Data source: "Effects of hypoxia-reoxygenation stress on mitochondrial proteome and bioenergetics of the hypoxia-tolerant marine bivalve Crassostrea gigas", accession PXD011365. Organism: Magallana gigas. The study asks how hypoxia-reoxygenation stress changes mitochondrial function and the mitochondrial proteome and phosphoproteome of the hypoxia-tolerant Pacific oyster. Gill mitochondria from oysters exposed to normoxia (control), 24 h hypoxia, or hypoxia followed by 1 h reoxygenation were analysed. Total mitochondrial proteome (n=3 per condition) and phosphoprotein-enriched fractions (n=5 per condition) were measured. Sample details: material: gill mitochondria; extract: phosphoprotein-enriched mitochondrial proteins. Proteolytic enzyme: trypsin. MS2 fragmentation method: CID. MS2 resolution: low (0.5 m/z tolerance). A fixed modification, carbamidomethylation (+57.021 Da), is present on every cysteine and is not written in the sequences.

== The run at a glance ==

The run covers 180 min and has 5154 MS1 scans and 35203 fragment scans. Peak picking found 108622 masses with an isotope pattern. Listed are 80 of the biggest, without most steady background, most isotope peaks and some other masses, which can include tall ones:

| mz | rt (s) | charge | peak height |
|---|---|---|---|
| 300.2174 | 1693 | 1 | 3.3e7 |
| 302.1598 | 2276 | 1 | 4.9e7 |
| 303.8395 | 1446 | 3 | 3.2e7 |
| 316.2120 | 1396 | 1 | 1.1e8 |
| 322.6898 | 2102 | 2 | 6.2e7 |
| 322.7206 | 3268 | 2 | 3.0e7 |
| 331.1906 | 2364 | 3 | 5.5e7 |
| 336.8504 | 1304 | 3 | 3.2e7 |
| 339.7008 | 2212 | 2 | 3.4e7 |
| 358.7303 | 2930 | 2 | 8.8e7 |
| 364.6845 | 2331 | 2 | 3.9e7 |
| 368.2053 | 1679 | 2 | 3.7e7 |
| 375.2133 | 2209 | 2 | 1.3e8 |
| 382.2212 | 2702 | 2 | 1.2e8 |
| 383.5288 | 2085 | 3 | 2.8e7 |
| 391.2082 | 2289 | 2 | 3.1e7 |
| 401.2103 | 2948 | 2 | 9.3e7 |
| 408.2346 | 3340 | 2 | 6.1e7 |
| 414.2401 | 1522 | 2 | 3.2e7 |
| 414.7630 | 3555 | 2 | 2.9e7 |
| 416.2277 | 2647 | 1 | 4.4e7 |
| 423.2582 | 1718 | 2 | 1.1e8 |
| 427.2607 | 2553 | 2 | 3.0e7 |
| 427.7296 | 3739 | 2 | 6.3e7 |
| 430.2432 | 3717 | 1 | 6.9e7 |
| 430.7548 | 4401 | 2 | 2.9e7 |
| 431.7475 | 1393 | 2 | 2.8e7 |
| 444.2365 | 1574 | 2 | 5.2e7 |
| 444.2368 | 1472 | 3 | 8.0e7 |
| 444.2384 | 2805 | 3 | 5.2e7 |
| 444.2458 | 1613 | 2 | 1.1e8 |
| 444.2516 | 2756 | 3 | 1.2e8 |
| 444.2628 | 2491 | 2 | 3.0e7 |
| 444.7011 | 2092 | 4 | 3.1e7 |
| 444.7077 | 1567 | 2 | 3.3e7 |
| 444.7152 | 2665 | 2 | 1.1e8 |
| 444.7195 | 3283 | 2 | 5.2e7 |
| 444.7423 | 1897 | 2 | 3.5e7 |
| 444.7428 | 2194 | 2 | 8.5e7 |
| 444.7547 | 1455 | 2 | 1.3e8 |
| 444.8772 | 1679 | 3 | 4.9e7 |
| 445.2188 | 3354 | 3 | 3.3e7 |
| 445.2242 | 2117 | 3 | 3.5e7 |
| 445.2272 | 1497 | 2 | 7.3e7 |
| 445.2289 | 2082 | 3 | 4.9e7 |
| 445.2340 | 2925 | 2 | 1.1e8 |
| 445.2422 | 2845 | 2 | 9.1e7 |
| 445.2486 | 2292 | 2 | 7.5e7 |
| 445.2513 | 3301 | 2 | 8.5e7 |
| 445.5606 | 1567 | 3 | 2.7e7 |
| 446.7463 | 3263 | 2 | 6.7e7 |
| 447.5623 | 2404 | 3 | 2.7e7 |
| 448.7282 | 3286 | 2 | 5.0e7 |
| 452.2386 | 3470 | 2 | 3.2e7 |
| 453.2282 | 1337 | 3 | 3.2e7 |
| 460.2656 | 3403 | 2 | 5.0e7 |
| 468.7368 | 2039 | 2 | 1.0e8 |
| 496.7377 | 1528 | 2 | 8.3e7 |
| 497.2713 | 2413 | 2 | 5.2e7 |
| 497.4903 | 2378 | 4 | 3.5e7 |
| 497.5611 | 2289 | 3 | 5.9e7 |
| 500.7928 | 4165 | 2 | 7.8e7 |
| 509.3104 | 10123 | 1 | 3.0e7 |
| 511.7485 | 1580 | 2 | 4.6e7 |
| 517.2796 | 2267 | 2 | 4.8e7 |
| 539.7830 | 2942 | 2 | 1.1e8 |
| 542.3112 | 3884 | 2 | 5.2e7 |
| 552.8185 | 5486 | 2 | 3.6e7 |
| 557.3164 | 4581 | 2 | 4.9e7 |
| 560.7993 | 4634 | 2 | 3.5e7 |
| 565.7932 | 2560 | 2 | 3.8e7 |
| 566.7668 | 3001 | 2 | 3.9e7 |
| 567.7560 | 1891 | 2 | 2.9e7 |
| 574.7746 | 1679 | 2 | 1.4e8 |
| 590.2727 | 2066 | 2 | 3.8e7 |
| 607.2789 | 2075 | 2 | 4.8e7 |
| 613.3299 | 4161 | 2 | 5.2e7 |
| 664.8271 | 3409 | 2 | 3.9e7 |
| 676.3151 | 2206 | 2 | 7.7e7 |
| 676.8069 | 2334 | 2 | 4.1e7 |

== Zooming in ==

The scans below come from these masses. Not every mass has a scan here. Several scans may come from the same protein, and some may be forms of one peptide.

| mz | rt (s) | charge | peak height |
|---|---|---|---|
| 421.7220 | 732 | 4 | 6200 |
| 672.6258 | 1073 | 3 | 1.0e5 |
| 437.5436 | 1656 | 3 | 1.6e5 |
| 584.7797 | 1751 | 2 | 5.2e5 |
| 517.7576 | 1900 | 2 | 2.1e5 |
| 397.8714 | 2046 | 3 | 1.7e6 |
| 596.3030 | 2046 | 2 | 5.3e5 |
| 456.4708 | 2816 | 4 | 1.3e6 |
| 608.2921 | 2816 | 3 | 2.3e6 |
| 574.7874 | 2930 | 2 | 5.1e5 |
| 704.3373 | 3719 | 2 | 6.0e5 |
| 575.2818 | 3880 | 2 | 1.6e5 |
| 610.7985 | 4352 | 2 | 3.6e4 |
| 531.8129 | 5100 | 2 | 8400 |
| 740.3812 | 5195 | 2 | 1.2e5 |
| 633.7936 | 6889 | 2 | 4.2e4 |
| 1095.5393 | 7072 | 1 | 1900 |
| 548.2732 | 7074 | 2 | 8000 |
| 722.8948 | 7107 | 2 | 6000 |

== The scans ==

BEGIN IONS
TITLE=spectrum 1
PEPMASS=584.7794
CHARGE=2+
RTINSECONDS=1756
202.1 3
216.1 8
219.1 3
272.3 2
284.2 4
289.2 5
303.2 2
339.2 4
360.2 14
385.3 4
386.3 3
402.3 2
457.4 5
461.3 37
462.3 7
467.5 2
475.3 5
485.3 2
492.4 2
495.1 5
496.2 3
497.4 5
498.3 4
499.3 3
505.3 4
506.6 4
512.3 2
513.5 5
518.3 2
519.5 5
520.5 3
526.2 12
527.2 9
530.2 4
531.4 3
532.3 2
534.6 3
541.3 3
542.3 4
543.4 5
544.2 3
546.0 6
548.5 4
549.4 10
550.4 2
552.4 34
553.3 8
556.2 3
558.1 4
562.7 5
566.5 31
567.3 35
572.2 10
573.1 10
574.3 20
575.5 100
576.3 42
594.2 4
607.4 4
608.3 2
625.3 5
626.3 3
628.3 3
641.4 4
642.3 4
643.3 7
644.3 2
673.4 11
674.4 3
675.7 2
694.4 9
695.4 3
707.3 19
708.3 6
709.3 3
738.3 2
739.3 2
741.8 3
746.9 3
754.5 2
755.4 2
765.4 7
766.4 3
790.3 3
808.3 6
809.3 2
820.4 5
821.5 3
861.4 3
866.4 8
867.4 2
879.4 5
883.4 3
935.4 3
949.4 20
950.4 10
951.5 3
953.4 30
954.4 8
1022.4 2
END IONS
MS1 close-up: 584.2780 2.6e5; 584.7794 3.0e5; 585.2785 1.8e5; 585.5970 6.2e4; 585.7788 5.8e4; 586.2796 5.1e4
Possible identities:
#1 SQSTASDTLMK - 99%
Assigned peaks:
- 575.5: parent-H2O++
- 953.4: y_9
- 694.4: y_6
- 954.4: y_9 M+1
- 216.1: b_2
- 866.4: y_8
- 765.4: y_7
- 607.4: y_5
- 935.4: y_9-H2O
- 766.4: y_7 M+1
- 695.4: y_6 M+1
- 867.4: y_8 M+1
- 1022.4: b_10
- 492.4: y_4

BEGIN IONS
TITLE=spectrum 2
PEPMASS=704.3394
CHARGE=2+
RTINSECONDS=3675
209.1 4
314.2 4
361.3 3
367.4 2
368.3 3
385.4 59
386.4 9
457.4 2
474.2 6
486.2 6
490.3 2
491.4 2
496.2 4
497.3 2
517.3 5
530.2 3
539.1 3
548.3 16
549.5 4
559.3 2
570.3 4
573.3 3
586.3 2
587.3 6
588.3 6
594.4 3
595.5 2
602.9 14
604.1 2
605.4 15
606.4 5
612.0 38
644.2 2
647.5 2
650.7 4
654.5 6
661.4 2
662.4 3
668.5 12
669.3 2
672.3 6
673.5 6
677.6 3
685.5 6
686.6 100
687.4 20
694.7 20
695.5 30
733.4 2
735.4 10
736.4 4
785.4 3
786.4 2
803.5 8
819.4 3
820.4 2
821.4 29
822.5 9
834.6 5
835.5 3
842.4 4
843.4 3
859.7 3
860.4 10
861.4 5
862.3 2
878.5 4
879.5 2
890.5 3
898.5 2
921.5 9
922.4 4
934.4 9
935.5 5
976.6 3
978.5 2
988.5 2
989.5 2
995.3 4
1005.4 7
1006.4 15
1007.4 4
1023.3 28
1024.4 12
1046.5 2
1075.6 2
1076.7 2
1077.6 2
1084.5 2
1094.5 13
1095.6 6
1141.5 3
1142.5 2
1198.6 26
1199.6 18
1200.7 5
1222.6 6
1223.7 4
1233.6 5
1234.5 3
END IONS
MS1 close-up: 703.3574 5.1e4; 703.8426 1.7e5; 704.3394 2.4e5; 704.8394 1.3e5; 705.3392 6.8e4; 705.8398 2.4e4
Possible identities: unknown

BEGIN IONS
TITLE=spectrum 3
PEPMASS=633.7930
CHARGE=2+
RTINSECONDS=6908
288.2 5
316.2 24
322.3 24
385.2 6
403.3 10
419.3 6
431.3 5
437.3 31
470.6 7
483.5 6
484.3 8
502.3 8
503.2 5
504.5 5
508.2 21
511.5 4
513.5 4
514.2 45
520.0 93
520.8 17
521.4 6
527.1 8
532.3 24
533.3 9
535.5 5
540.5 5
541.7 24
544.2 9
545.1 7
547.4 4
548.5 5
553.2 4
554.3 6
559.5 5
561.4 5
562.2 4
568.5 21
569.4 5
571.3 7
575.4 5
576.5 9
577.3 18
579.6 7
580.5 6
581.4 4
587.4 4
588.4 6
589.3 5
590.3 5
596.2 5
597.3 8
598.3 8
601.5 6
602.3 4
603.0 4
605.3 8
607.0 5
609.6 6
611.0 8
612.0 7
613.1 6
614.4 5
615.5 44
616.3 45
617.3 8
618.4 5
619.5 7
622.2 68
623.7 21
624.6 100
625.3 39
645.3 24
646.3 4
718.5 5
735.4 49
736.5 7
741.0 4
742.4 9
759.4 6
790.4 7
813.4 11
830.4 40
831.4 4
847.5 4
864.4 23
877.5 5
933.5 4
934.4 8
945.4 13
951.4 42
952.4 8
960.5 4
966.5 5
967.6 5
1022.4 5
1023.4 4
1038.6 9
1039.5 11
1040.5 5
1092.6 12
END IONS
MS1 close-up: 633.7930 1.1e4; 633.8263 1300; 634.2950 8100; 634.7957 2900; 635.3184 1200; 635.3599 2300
Possible identities:
#1 [Acetyl]-AAMSELNADFR - 99%
Assigned peaks:
- 624.6: parent-H2O++
- 622.2: y_5
- 735.4: y_6
- 514.2: b_5-H2O
- 951.4: y_8
- 830.4: b_8
- 437.3: y_3
- 541.7: y_9++
- 645.3: b_6
- 532.3: b_5
- 316.2: b_3
- 322.3: y_2
- 864.4: y_7
- 508.2: y_4
- 568.5: y_10-H2O++
- 577.3: y_10++
- 945.4: b_9
- 1092.6: b_10
- 813.4: b_8-NH3
- 403.3: b_4
- 533.3: b_5 M+1
- 742.4: b_7-NH3
- 952.4: y_8 M+1
- 605.3: y_5-NH3
- 934.4: y_8-NH3
- 736.5: y_6 M+1
- 759.4: b_7
- 385.2: b_4-H2O
- 288.2: a_3
- 831.4: b_8 M+1
- 646.3: b_6 M+1
- 933.5: y_8-H2O
- 847.5: y_7-NH3

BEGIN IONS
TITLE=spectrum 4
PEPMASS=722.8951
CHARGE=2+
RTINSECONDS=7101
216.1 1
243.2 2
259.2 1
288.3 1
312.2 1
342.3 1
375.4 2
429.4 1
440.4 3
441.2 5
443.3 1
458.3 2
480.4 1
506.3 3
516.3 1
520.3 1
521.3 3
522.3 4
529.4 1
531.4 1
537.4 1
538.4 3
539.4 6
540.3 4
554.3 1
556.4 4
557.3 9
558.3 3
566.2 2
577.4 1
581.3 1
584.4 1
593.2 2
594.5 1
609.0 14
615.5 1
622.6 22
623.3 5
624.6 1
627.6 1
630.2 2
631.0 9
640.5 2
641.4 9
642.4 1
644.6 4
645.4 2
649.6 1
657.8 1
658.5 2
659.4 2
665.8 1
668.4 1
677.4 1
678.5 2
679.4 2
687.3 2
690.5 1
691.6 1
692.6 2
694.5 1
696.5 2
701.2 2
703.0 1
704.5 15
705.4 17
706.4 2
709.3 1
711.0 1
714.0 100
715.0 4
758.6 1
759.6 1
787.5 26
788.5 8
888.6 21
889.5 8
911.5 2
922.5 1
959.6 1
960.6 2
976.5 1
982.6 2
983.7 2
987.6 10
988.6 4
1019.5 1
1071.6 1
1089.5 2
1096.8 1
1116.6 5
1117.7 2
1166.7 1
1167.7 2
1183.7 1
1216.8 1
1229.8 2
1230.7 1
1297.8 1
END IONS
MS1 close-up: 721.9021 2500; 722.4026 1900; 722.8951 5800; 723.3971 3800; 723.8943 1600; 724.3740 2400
Possible identities:
#1 QSLEVTPLAMLSR - 99%
Assigned peaks:
- 714.0: parent-H2O++
- 787.5: y_7
- 888.6: y_8
- 987.6: y_9
- 557.3: b_5
- 641.4: b_6-NH3
- 889.5: y_8 M+1
- 788.5: y_7 M+1
- 539.4: b_5-H2O
- 1116.6: y_10
- 441.2: b_4-NH3
- 988.6: y_9 M+1
- 558.3: b_5 M+1
- 506.3: y_4
- 440.4: b_4-H2O
- 640.5: b_6-H2O
- 658.5: b_6
- 1117.7: y_10 M+1
- 642.4: b_6-NH3 M+1

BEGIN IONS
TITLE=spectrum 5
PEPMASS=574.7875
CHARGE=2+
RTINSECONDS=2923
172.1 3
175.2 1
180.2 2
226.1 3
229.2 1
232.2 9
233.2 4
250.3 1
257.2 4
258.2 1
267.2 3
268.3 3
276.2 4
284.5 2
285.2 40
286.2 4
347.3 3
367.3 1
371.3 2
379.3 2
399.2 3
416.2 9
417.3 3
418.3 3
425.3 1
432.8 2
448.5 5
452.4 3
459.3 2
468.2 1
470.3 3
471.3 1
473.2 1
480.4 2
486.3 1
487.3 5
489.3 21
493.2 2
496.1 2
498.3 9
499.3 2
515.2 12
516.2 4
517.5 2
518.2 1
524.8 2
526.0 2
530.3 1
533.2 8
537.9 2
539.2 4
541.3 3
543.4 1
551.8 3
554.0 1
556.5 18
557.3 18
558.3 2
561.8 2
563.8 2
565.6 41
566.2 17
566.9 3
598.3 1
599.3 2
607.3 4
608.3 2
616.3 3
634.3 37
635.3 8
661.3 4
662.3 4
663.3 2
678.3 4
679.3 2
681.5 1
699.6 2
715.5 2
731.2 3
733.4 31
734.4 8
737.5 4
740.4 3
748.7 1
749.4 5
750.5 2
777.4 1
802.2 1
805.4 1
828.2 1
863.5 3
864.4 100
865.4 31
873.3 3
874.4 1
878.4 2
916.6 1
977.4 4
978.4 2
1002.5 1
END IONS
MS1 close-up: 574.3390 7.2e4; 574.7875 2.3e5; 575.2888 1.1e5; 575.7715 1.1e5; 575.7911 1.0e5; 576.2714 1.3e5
Possible identities:
#1 NGIMVTDAATR - 99%
Assigned peaks:
- 864.4: y_8
- 565.6: parent-H2O++
- 285.2: b_3
- 634.3: y_6
- 733.4: y_7
- 865.4: y_8 M+1
- 489.3: y_9++
- 515.2: b_5
- 498.3: b_5-NH3
- 416.2: b_4
- 635.3: y_6 M+1
- 533.2: y_5
- 734.4: y_7 M+1
- 487.3: a_5
- 977.4: y_9
- 276.2: y_2
- 257.2: a_3
- 268.3: b_3-NH3
- 347.3: y_3
- 399.2: b_4-NH3
- 731.2: b_7
- 172.1: b_2
- 417.3: b_4 M+1
- 418.3: y_4
- 499.3: b_5-NH3 M+1
- 978.4: y_9 M+1

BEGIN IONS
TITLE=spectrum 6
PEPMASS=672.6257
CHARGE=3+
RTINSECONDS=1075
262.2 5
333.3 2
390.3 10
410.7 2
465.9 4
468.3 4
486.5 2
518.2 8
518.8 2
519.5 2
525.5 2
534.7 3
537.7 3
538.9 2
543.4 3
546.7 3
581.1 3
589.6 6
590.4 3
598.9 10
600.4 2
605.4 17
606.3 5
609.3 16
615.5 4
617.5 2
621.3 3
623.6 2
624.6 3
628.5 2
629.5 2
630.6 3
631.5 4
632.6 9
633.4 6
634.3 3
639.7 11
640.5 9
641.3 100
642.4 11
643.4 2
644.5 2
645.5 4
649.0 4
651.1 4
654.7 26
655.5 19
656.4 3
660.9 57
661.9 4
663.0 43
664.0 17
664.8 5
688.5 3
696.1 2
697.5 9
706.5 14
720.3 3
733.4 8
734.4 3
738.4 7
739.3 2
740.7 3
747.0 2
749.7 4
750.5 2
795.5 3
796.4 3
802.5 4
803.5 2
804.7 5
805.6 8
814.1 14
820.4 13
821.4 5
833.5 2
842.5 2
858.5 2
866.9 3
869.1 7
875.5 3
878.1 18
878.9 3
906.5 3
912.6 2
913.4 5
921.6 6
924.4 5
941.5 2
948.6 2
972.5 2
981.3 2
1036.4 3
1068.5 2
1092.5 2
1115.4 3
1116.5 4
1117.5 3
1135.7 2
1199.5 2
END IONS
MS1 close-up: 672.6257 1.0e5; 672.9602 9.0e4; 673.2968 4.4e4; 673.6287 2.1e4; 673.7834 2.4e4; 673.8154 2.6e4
Possible identities:
#1 EHGAEDVGEGSQSQSQGASR - 99%
Assigned peaks:
- 878.1: b_18++
- 605.4: y_6
- 814.1: b_16++
- 706.5: b_14++
- 820.4: y_8
- 639.7: y_13++
- 390.3: y_4
- 598.9: b_12++
- 697.5: b_14-H2O++
- 733.4: y_7
- 738.4: b_7
- 924.4: b_9
- 606.3: y_6 M+1
- 262.2: y_2
- 821.4: y_8 M+1
- 875.5: y_18++
- 720.3: b_7-H2O
- 734.4: y_7 M+1
- 621.3: b_6-H2O
- 948.6: y_9
- 1092.5: y_11
- 739.3: b_7 M+1
- 1068.5: b_11
- 747.0: y_15++
- 842.5: b_17++

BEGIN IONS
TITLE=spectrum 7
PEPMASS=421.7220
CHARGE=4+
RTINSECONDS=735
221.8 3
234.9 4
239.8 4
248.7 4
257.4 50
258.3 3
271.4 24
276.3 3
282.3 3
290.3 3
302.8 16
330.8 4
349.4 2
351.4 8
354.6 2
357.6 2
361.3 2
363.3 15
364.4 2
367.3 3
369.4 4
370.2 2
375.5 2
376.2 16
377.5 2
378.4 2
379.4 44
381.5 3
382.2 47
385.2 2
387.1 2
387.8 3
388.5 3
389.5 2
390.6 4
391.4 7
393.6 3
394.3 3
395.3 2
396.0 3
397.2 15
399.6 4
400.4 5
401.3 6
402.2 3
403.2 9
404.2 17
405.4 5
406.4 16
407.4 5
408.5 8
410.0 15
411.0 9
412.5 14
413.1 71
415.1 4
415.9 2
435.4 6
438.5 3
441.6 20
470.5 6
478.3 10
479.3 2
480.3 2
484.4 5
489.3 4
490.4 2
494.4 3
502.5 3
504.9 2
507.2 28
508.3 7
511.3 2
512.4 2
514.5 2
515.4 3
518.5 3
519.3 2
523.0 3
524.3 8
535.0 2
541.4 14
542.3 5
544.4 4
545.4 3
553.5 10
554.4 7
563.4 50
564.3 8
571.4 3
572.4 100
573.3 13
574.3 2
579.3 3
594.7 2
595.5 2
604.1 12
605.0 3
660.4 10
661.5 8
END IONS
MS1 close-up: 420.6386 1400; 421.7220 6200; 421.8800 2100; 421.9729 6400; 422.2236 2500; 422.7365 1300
Possible identities:
#1 IKEVAPQHTTTDSTR - 98%
Assigned peaks:
- 572.4: y_10++
- 382.2: y_10+++
- 271.4: b_5++
- 441.6: b_12+++
- 363.3: y_3
- 541.4: b_5
- 604.1: b_11++
- 478.3: y_4
- 553.5: b_10++
- 403.2: b_11+++
- 542.3: b_5 M+1
- 276.3: y_2
- 579.3: y_5
- 479.3: y_4 M+1
- 364.4: y_3 M+1

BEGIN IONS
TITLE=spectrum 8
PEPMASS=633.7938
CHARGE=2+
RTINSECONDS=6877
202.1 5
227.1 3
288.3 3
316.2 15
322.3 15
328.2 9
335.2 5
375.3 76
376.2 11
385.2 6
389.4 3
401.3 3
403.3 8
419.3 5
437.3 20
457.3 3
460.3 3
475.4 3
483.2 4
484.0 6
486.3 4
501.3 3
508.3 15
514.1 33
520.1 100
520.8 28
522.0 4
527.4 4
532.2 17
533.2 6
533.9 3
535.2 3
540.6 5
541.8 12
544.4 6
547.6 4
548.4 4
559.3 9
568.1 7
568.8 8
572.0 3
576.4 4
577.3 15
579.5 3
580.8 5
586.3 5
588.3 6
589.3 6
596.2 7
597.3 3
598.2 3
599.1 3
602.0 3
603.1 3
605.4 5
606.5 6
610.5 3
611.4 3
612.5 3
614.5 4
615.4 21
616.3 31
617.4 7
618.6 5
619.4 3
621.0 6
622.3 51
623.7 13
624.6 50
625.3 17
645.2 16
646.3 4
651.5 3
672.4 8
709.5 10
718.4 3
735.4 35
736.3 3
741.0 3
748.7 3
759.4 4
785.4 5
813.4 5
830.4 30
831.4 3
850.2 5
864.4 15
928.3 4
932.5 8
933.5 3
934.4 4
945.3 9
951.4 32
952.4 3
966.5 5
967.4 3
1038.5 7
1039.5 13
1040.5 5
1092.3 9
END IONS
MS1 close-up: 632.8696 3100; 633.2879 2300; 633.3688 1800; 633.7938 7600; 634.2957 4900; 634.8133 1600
Same precursor as scan 3. Recurring here: that scan's y_3, y_4, y_5, y_6, y_7, y_8, y_9++ and y_10++.
Possible identities:
#1 [Acetyl]-AAMSELNADFR - 99%
Assigned peaks:
- 375.3: a_4
- 622.3: y_5
- 624.6: parent-H2O++
- 735.4: y_6
- 514.1: b_5-H2O
- 951.4: y_8
- 830.4: b_8
- 437.3: y_3
- 532.2: b_5
- 645.2: b_6
- 322.3: y_2
- 577.3: y_10++
- 864.4: y_7
- 508.3: y_4
- 316.2: b_3
- 541.8: y_9++
- 945.3: b_9
- 403.3: b_4
- 385.2: b_4-H2O
- 533.2: b_5 M+1
- 813.4: b_8-NH3
- 646.3: b_6 M+1
- 759.4: b_7
- 928.3: b_9-NH3
- 736.3: y_6 M+1
- 952.4: y_8 M+1
- 718.4: y_6-NH3
- 831.4: b_8 M+1

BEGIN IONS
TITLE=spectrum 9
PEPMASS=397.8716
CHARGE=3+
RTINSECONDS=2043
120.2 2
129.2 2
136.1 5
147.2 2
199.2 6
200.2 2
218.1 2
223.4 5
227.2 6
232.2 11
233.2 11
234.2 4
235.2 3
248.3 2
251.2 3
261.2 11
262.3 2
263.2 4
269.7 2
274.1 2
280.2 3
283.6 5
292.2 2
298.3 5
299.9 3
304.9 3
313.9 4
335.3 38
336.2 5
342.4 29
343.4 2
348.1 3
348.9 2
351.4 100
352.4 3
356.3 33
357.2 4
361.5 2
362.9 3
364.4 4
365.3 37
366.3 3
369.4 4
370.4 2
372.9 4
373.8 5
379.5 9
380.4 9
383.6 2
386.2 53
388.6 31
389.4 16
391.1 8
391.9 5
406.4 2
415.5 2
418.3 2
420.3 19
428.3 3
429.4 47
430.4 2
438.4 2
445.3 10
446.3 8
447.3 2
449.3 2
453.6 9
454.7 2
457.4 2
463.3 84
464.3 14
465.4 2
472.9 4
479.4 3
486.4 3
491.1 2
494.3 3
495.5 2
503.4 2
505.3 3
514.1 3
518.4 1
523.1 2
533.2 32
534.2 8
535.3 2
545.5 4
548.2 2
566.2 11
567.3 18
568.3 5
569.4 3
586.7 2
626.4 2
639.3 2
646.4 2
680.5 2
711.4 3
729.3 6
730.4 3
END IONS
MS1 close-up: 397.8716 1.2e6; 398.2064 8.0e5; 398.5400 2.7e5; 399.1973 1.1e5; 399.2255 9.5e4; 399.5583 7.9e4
Possible identities:
#1 IHLDSYQSTK - 99%
Assigned peaks:
- 463.3: y_4
- 429.4: b_7++
- 335.3: y_3
- 365.3: b_6++
- 356.3: b_6-H2O++
- 420.3: b_7-H2O++
- 464.3: y_4 M+1
- 232.2: y_4++
- 566.2: b_5
- 445.3: y_4-H2O
- 729.3: b_6
- 136.1: imm(Y)
- 251.2: b_2
- 730.4: b_6 M+1
- 479.4: b_4
- 248.3: y_2

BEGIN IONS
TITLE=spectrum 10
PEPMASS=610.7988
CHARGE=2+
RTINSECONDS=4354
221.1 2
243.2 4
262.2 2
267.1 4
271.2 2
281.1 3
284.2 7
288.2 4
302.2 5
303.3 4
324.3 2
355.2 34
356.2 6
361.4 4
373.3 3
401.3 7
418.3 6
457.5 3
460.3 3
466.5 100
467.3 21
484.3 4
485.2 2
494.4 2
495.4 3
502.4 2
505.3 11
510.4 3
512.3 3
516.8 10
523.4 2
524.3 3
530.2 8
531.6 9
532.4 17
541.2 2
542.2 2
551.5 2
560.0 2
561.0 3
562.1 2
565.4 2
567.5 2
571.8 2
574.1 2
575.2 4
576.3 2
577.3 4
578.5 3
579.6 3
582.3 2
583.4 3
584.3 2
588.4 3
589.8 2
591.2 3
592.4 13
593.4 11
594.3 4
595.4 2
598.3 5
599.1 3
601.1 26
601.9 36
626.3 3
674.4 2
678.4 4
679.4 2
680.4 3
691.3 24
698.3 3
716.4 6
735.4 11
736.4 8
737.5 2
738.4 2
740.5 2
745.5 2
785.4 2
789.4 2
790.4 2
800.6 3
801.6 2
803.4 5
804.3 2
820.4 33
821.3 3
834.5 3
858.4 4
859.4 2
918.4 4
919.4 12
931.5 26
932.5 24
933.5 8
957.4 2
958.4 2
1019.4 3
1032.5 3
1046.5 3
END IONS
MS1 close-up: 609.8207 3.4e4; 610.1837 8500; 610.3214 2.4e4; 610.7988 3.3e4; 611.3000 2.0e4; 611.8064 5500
Possible identities:
#1 STLVEWSDQR - 99%
Assigned peaks:
- 601.9: parent-H2O++
- 820.4: y_6
- 691.3: y_5
- 919.4: y_7
- 505.3: y_4
- 516.8: y_8++
- 530.2: b_5
- 284.2: b_3-H2O
- 716.4: b_6
- 418.3: y_3
- 302.2: b_3
- 918.4: b_8
- 821.3: y_6 M+1
- 512.3: b_5-H2O
- 373.3: a_4
- 1032.5: y_8
- 1046.5: b_9

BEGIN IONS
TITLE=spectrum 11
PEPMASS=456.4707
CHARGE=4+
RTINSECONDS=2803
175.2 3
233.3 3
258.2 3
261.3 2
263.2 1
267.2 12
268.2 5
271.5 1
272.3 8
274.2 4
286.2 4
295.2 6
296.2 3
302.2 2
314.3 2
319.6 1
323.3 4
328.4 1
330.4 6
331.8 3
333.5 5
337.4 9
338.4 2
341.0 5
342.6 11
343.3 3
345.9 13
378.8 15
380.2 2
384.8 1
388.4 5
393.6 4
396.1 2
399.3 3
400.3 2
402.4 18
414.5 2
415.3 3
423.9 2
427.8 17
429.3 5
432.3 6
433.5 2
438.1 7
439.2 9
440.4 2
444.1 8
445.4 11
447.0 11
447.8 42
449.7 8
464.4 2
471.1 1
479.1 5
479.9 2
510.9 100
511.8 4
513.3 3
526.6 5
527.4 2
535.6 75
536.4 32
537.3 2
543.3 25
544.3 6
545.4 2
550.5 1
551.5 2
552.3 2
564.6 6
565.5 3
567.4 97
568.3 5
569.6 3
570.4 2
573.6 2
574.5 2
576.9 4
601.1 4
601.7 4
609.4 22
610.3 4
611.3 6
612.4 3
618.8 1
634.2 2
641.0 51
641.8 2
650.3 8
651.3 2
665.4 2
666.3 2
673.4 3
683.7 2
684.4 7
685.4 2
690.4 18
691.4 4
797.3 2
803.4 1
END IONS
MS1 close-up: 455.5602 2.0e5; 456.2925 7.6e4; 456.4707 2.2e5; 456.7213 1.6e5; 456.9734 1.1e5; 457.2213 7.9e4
Possible identities:
#1 REEQFLMDDSKPAEK - 99%
Assigned peaks:
- 510.9: y_9++
- 567.4: y_10++
- 641.0: y_11++
- 543.3: b_4
- 402.4: b_6++
- 690.4: b_5 or b_11++
- 427.8: y_11+++
- 378.8: y_10+++ or y_7-H2O++
- 345.9: b_5++
- 445.4: y_8++
- 444.1: y_4
- 544.3: b_4 M+1
- 286.2: b_2
- 415.3: b_3

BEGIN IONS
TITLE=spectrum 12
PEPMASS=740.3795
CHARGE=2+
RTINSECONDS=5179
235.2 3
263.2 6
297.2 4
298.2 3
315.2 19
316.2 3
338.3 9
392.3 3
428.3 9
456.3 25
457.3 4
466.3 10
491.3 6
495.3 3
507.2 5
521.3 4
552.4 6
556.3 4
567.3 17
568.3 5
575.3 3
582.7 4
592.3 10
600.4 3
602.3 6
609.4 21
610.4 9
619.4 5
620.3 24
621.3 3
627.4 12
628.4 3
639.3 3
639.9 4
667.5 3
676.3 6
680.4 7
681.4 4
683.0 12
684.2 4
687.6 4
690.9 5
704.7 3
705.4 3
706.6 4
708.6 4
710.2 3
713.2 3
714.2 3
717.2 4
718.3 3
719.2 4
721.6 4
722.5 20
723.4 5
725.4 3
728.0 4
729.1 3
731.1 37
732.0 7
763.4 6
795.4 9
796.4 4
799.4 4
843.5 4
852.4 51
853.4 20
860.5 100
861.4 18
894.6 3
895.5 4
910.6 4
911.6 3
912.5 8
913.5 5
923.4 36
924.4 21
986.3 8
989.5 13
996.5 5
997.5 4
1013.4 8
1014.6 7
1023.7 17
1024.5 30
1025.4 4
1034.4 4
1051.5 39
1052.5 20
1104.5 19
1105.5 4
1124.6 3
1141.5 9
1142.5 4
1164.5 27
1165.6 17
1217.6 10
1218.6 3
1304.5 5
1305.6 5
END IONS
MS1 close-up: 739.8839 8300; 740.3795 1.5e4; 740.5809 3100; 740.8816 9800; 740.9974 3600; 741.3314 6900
Possible identities:
#1 NSIIQAGDLTQYR as its M+1 isotope - 90%
#2 DIDFEKLQLACK - 5%
Assigned peaks (best match):
- 852.4: y_7
- 1051.5: y_9
- 731.1: parent-H2O++
- 923.4: y_8
- 1164.5: y_10
- 924.4: y_8 M+1
- 609.4: b_6-H2O
- 1052.5: y_9 M+1
- 853.4: y_7 M+1
- 315.2: b_3
- 1165.6: y_10 M+1
- 567.3: y_4
- 683.0: y_12++
- 627.4: b_6
- 466.3: y_3
- 1141.5: b_11
- 338.3: y_2
- 428.3: b_4
- 795.4: y_6
- 912.5: b_9
- 1013.4: b_10
- 680.4: y_5
- 1014.6: b_10 M+1
- 996.5: b_10-NH3
- 568.3: y_4 M+1
- 913.5: b_9 M+1
- 556.3: b_5
- 799.4: b_8
- 997.5: b_10-NH3 M+1
- 297.2: b_3-H2O
- 1142.5: b_11 M+1
- 796.4: y_6 M+1
- 895.5: b_9-NH3
- 681.4: y_5 M+1
- 628.4: b_6 M+1
- 894.6: b_9-H2O
- 1124.6: b_11-NH3

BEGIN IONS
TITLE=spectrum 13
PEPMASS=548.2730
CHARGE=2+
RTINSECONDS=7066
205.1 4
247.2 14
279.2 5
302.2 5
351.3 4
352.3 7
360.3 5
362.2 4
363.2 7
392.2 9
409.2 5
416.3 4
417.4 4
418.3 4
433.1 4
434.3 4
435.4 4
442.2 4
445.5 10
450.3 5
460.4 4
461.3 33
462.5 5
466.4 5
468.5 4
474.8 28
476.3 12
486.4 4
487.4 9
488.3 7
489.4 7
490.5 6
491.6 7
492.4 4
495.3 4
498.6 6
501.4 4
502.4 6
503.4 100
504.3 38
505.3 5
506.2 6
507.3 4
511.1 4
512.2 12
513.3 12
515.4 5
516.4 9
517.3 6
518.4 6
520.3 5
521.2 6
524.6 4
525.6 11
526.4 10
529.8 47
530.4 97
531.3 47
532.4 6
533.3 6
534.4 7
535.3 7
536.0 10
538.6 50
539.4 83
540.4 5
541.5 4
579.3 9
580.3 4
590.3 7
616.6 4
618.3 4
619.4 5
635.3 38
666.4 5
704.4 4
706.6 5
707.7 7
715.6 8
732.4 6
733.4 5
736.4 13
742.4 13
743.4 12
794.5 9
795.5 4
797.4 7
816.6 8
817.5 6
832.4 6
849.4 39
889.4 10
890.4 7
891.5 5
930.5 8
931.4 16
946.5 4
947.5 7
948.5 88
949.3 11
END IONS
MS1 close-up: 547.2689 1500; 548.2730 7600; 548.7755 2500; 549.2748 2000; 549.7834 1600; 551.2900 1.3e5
Possible identities:
#1 MFLNETLVE - 95%
Assigned peaks:
- 948.5: b_8
- 539.4: parent-H2O++
- 849.4: b_7
- 635.3: b_5
- 461.3: y_4
- 931.4: b_8-NH3
- 247.2: y_2
- 736.4: b_6
- 949.3: b_8 M+1
- 392.2: b_3
- 930.5: b_8-H2O
- 947.5: y_8-NH3
- 590.3: y_5
- 832.4: b_7-NH3
- 506.2: b_4
- 279.2: b_2
- 360.3: y_3
- 462.5: y_4 M+1
- 704.4: y_6
- 618.3: b_5-NH3
- 946.5: y_8-H2O

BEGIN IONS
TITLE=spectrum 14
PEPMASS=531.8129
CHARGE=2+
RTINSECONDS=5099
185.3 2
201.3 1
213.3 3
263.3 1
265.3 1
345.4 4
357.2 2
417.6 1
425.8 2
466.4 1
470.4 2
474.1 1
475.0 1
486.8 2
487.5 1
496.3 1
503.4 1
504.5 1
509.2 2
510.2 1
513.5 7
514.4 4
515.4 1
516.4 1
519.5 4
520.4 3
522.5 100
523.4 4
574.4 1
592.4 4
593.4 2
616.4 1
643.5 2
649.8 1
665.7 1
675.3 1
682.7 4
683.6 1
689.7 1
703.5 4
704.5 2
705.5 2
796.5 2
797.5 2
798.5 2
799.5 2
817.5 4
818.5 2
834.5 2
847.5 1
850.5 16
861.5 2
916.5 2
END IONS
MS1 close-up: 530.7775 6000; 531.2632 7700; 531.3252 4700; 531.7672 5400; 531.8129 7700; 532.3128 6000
Possible identities:
#1 IVFSEVLQK - 99%
Assigned peaks:
- 522.5: parent-H2O++
- 850.5: y_7
- 703.5: y_6
- 213.3: b_2
- 470.4: y_4-NH3
- 704.5: y_6 M+1

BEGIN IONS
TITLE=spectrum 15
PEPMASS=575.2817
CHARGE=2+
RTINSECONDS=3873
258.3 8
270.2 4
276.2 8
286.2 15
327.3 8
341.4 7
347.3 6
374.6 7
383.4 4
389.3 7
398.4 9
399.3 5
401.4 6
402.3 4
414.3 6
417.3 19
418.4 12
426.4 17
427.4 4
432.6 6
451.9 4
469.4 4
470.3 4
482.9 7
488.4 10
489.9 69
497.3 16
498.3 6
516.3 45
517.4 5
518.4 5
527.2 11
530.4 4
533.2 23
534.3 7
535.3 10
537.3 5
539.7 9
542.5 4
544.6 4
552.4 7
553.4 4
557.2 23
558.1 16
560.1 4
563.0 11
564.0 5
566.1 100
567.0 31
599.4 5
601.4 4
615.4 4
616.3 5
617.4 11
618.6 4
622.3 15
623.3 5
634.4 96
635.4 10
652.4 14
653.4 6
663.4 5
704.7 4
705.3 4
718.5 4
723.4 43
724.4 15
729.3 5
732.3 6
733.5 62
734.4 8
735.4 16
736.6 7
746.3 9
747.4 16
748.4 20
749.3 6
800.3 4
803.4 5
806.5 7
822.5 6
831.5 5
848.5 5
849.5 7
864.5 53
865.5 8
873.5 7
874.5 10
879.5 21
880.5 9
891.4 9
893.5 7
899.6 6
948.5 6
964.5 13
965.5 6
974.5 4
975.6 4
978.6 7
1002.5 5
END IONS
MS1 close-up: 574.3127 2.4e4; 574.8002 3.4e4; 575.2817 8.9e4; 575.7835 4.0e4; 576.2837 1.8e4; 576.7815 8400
Relative to scan 5, the neutral mass is about 0.99 Da heavier. Shared peaks include scan 5's y_2, y_3, y_5, y_6, y_7 and y_8.
Possible identities:
#1 N[Deamidated]GIMVTDAATR - 90%
Assigned peaks:
- 566.1: parent-H2O++
- 634.4: y_6
- 733.5: y_7
- 864.5: y_8
- 516.3: b_5
- 533.2: y_5
- 417.3: b_4
- 286.2: b_3
- 617.4: b_6
- 635.4: y_6 M+1
- 874.5: b_9
- 258.3: a_3 or y_2-H2O
- 734.4: y_7 M+1
- 276.2: y_2
- 865.5: y_8 M+1
- 389.3: a_4
- 534.3: y_5 M+1
- 347.3: y_3
- 732.3: b_7
- 803.4: b_8
- 599.4: b_6-H2O
- 616.3: y_6-H2O
- 517.4: b_5 M+1
- 975.6: b_10

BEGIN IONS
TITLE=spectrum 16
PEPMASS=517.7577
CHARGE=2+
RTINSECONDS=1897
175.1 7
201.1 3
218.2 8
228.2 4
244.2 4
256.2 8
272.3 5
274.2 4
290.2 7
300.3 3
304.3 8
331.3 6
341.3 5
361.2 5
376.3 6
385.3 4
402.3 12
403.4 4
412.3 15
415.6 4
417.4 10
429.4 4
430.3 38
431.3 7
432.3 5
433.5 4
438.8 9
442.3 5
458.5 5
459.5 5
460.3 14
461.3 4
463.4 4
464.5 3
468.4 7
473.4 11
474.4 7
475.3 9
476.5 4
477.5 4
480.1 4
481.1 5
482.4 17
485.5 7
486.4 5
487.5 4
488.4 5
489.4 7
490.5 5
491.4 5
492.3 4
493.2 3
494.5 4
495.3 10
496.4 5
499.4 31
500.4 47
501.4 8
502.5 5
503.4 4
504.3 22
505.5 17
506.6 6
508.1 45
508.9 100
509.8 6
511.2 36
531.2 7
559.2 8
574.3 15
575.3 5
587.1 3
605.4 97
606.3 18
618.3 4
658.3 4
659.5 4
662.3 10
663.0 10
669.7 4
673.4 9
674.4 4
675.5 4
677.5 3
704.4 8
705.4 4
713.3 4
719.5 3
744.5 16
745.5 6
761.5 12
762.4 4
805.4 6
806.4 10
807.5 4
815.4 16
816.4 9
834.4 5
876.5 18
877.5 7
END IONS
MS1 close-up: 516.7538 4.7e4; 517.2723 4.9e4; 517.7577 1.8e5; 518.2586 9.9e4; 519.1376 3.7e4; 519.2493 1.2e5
Possible identities:
#1 ASN[Deamidated]GVTSIER - 98%
Assigned peaks:
- 508.9: parent-H2O++
- 605.4: y_5
- 430.3: b_5
- 504.3: y_4
- 876.5: y_8
- 606.3: y_5 M+1
- 482.4: y_9++
- 744.5: y_7-NH3
- 412.3: b_5-H2O
- 402.3: a_5
- 761.5: y_7
- 473.4: y_9-H2O++
- 417.4: y_3
- 438.8: y_8++
- 704.4: y_6
- 304.3: y_2
- 256.2: b_3-H2O
- 431.3: b_5 M+1
- 175.1: y_1
- 877.5: y_8 M+1
- 531.2: b_6
- 745.5: y_7-NH3 M+1
- 331.3: b_4
- 762.4: y_7 M+1
- 274.2: b_3
- 618.3: b_7
- 705.4: y_6 M+1

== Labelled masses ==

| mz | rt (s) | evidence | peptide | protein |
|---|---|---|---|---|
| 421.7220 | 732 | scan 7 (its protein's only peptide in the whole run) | IKEVAPQHTTTDSTR | DUF389 domain-containing protein (A0A8W8MS85) (rests on one peptide) |
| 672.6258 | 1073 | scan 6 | EHGAEDVGEGSQSQSQGASR | NSFL1 cofactor p47 (A0A8W8NSN4) |
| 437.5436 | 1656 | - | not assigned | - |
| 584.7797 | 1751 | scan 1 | SQSTASDTLMK | G-protein coupled receptor 133 (A0A8W8NH01) |
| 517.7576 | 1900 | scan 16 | ASN[Deamidated]GVTSIER | G-protein coupled receptor 133 (A0A8W8NH01) |
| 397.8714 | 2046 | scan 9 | IHLDSYQSTK | G-protein coupled receptor 133 (A0A8W8NH01) |
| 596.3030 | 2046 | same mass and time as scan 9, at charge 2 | IHLDSYQSTK | G-protein coupled receptor 133 (A0A8W8NH01) |
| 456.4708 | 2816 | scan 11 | REEQFLMDDSKPAEK | ATP synthase subunit d, mitochondrial (A0A8W8MI88) |
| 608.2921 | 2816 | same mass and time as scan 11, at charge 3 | REEQFLMDDSKPAEK | ATP synthase subunit d, mitochondrial (A0A8W8MI88) |
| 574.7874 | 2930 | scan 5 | NGIMVTDAATR | G-protein coupled receptor 133 (A0A8W8NH01) |
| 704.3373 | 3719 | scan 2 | not assigned | - |
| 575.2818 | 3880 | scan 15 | N[Deamidated]GIMVTDAATR | G-protein coupled receptor 133 (A0A8W8NH01) |
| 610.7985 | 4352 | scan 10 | STLVEWSDQR | molybdopterin molybdotransferase (K1QYH1) |
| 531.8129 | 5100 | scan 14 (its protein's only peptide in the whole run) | IVFSEVLQK | RSM22-like protein, mitochondrial (K1PDV3) (rests on one peptide) |
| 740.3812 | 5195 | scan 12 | NSIIQAGDLTQYR as its M+1 isotope | Gamma-glutamyltranspeptidase 1 (A0A8W8LAC5) |
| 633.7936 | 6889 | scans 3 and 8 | [Acetyl]-AAMSELNADFR | Uncharacterized protein (A0A8W8M457) |
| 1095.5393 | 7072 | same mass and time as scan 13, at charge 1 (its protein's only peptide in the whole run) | MFLNETLVE | Uncharacterized protein (A0A8W8HUQ3) (rests on one peptide) |
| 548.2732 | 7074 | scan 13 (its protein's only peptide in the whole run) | MFLNETLVE | Uncharacterized protein (A0A8W8HUQ3) (rests on one peptide) |
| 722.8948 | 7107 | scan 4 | QSLEVTPLAMLSR | molybdopterin molybdotransferase (K1QYH1) |

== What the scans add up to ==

- Scans 1, 5, 9, 15 and 16: 4 peptides of G-protein coupled receptor 133 (A0A8W8NH01, Magallana gigas). These scans cover residues 48-57, 361-371, 405-414 and 1169-1179 of its 1235 residues.
- Scans 4 and 10: 2 peptides of molybdopterin molybdotransferase (CGI_10017868, K1QYH1, Magallana gigas). These scans cover residues 67-76 and 117-129 of its 825 residues.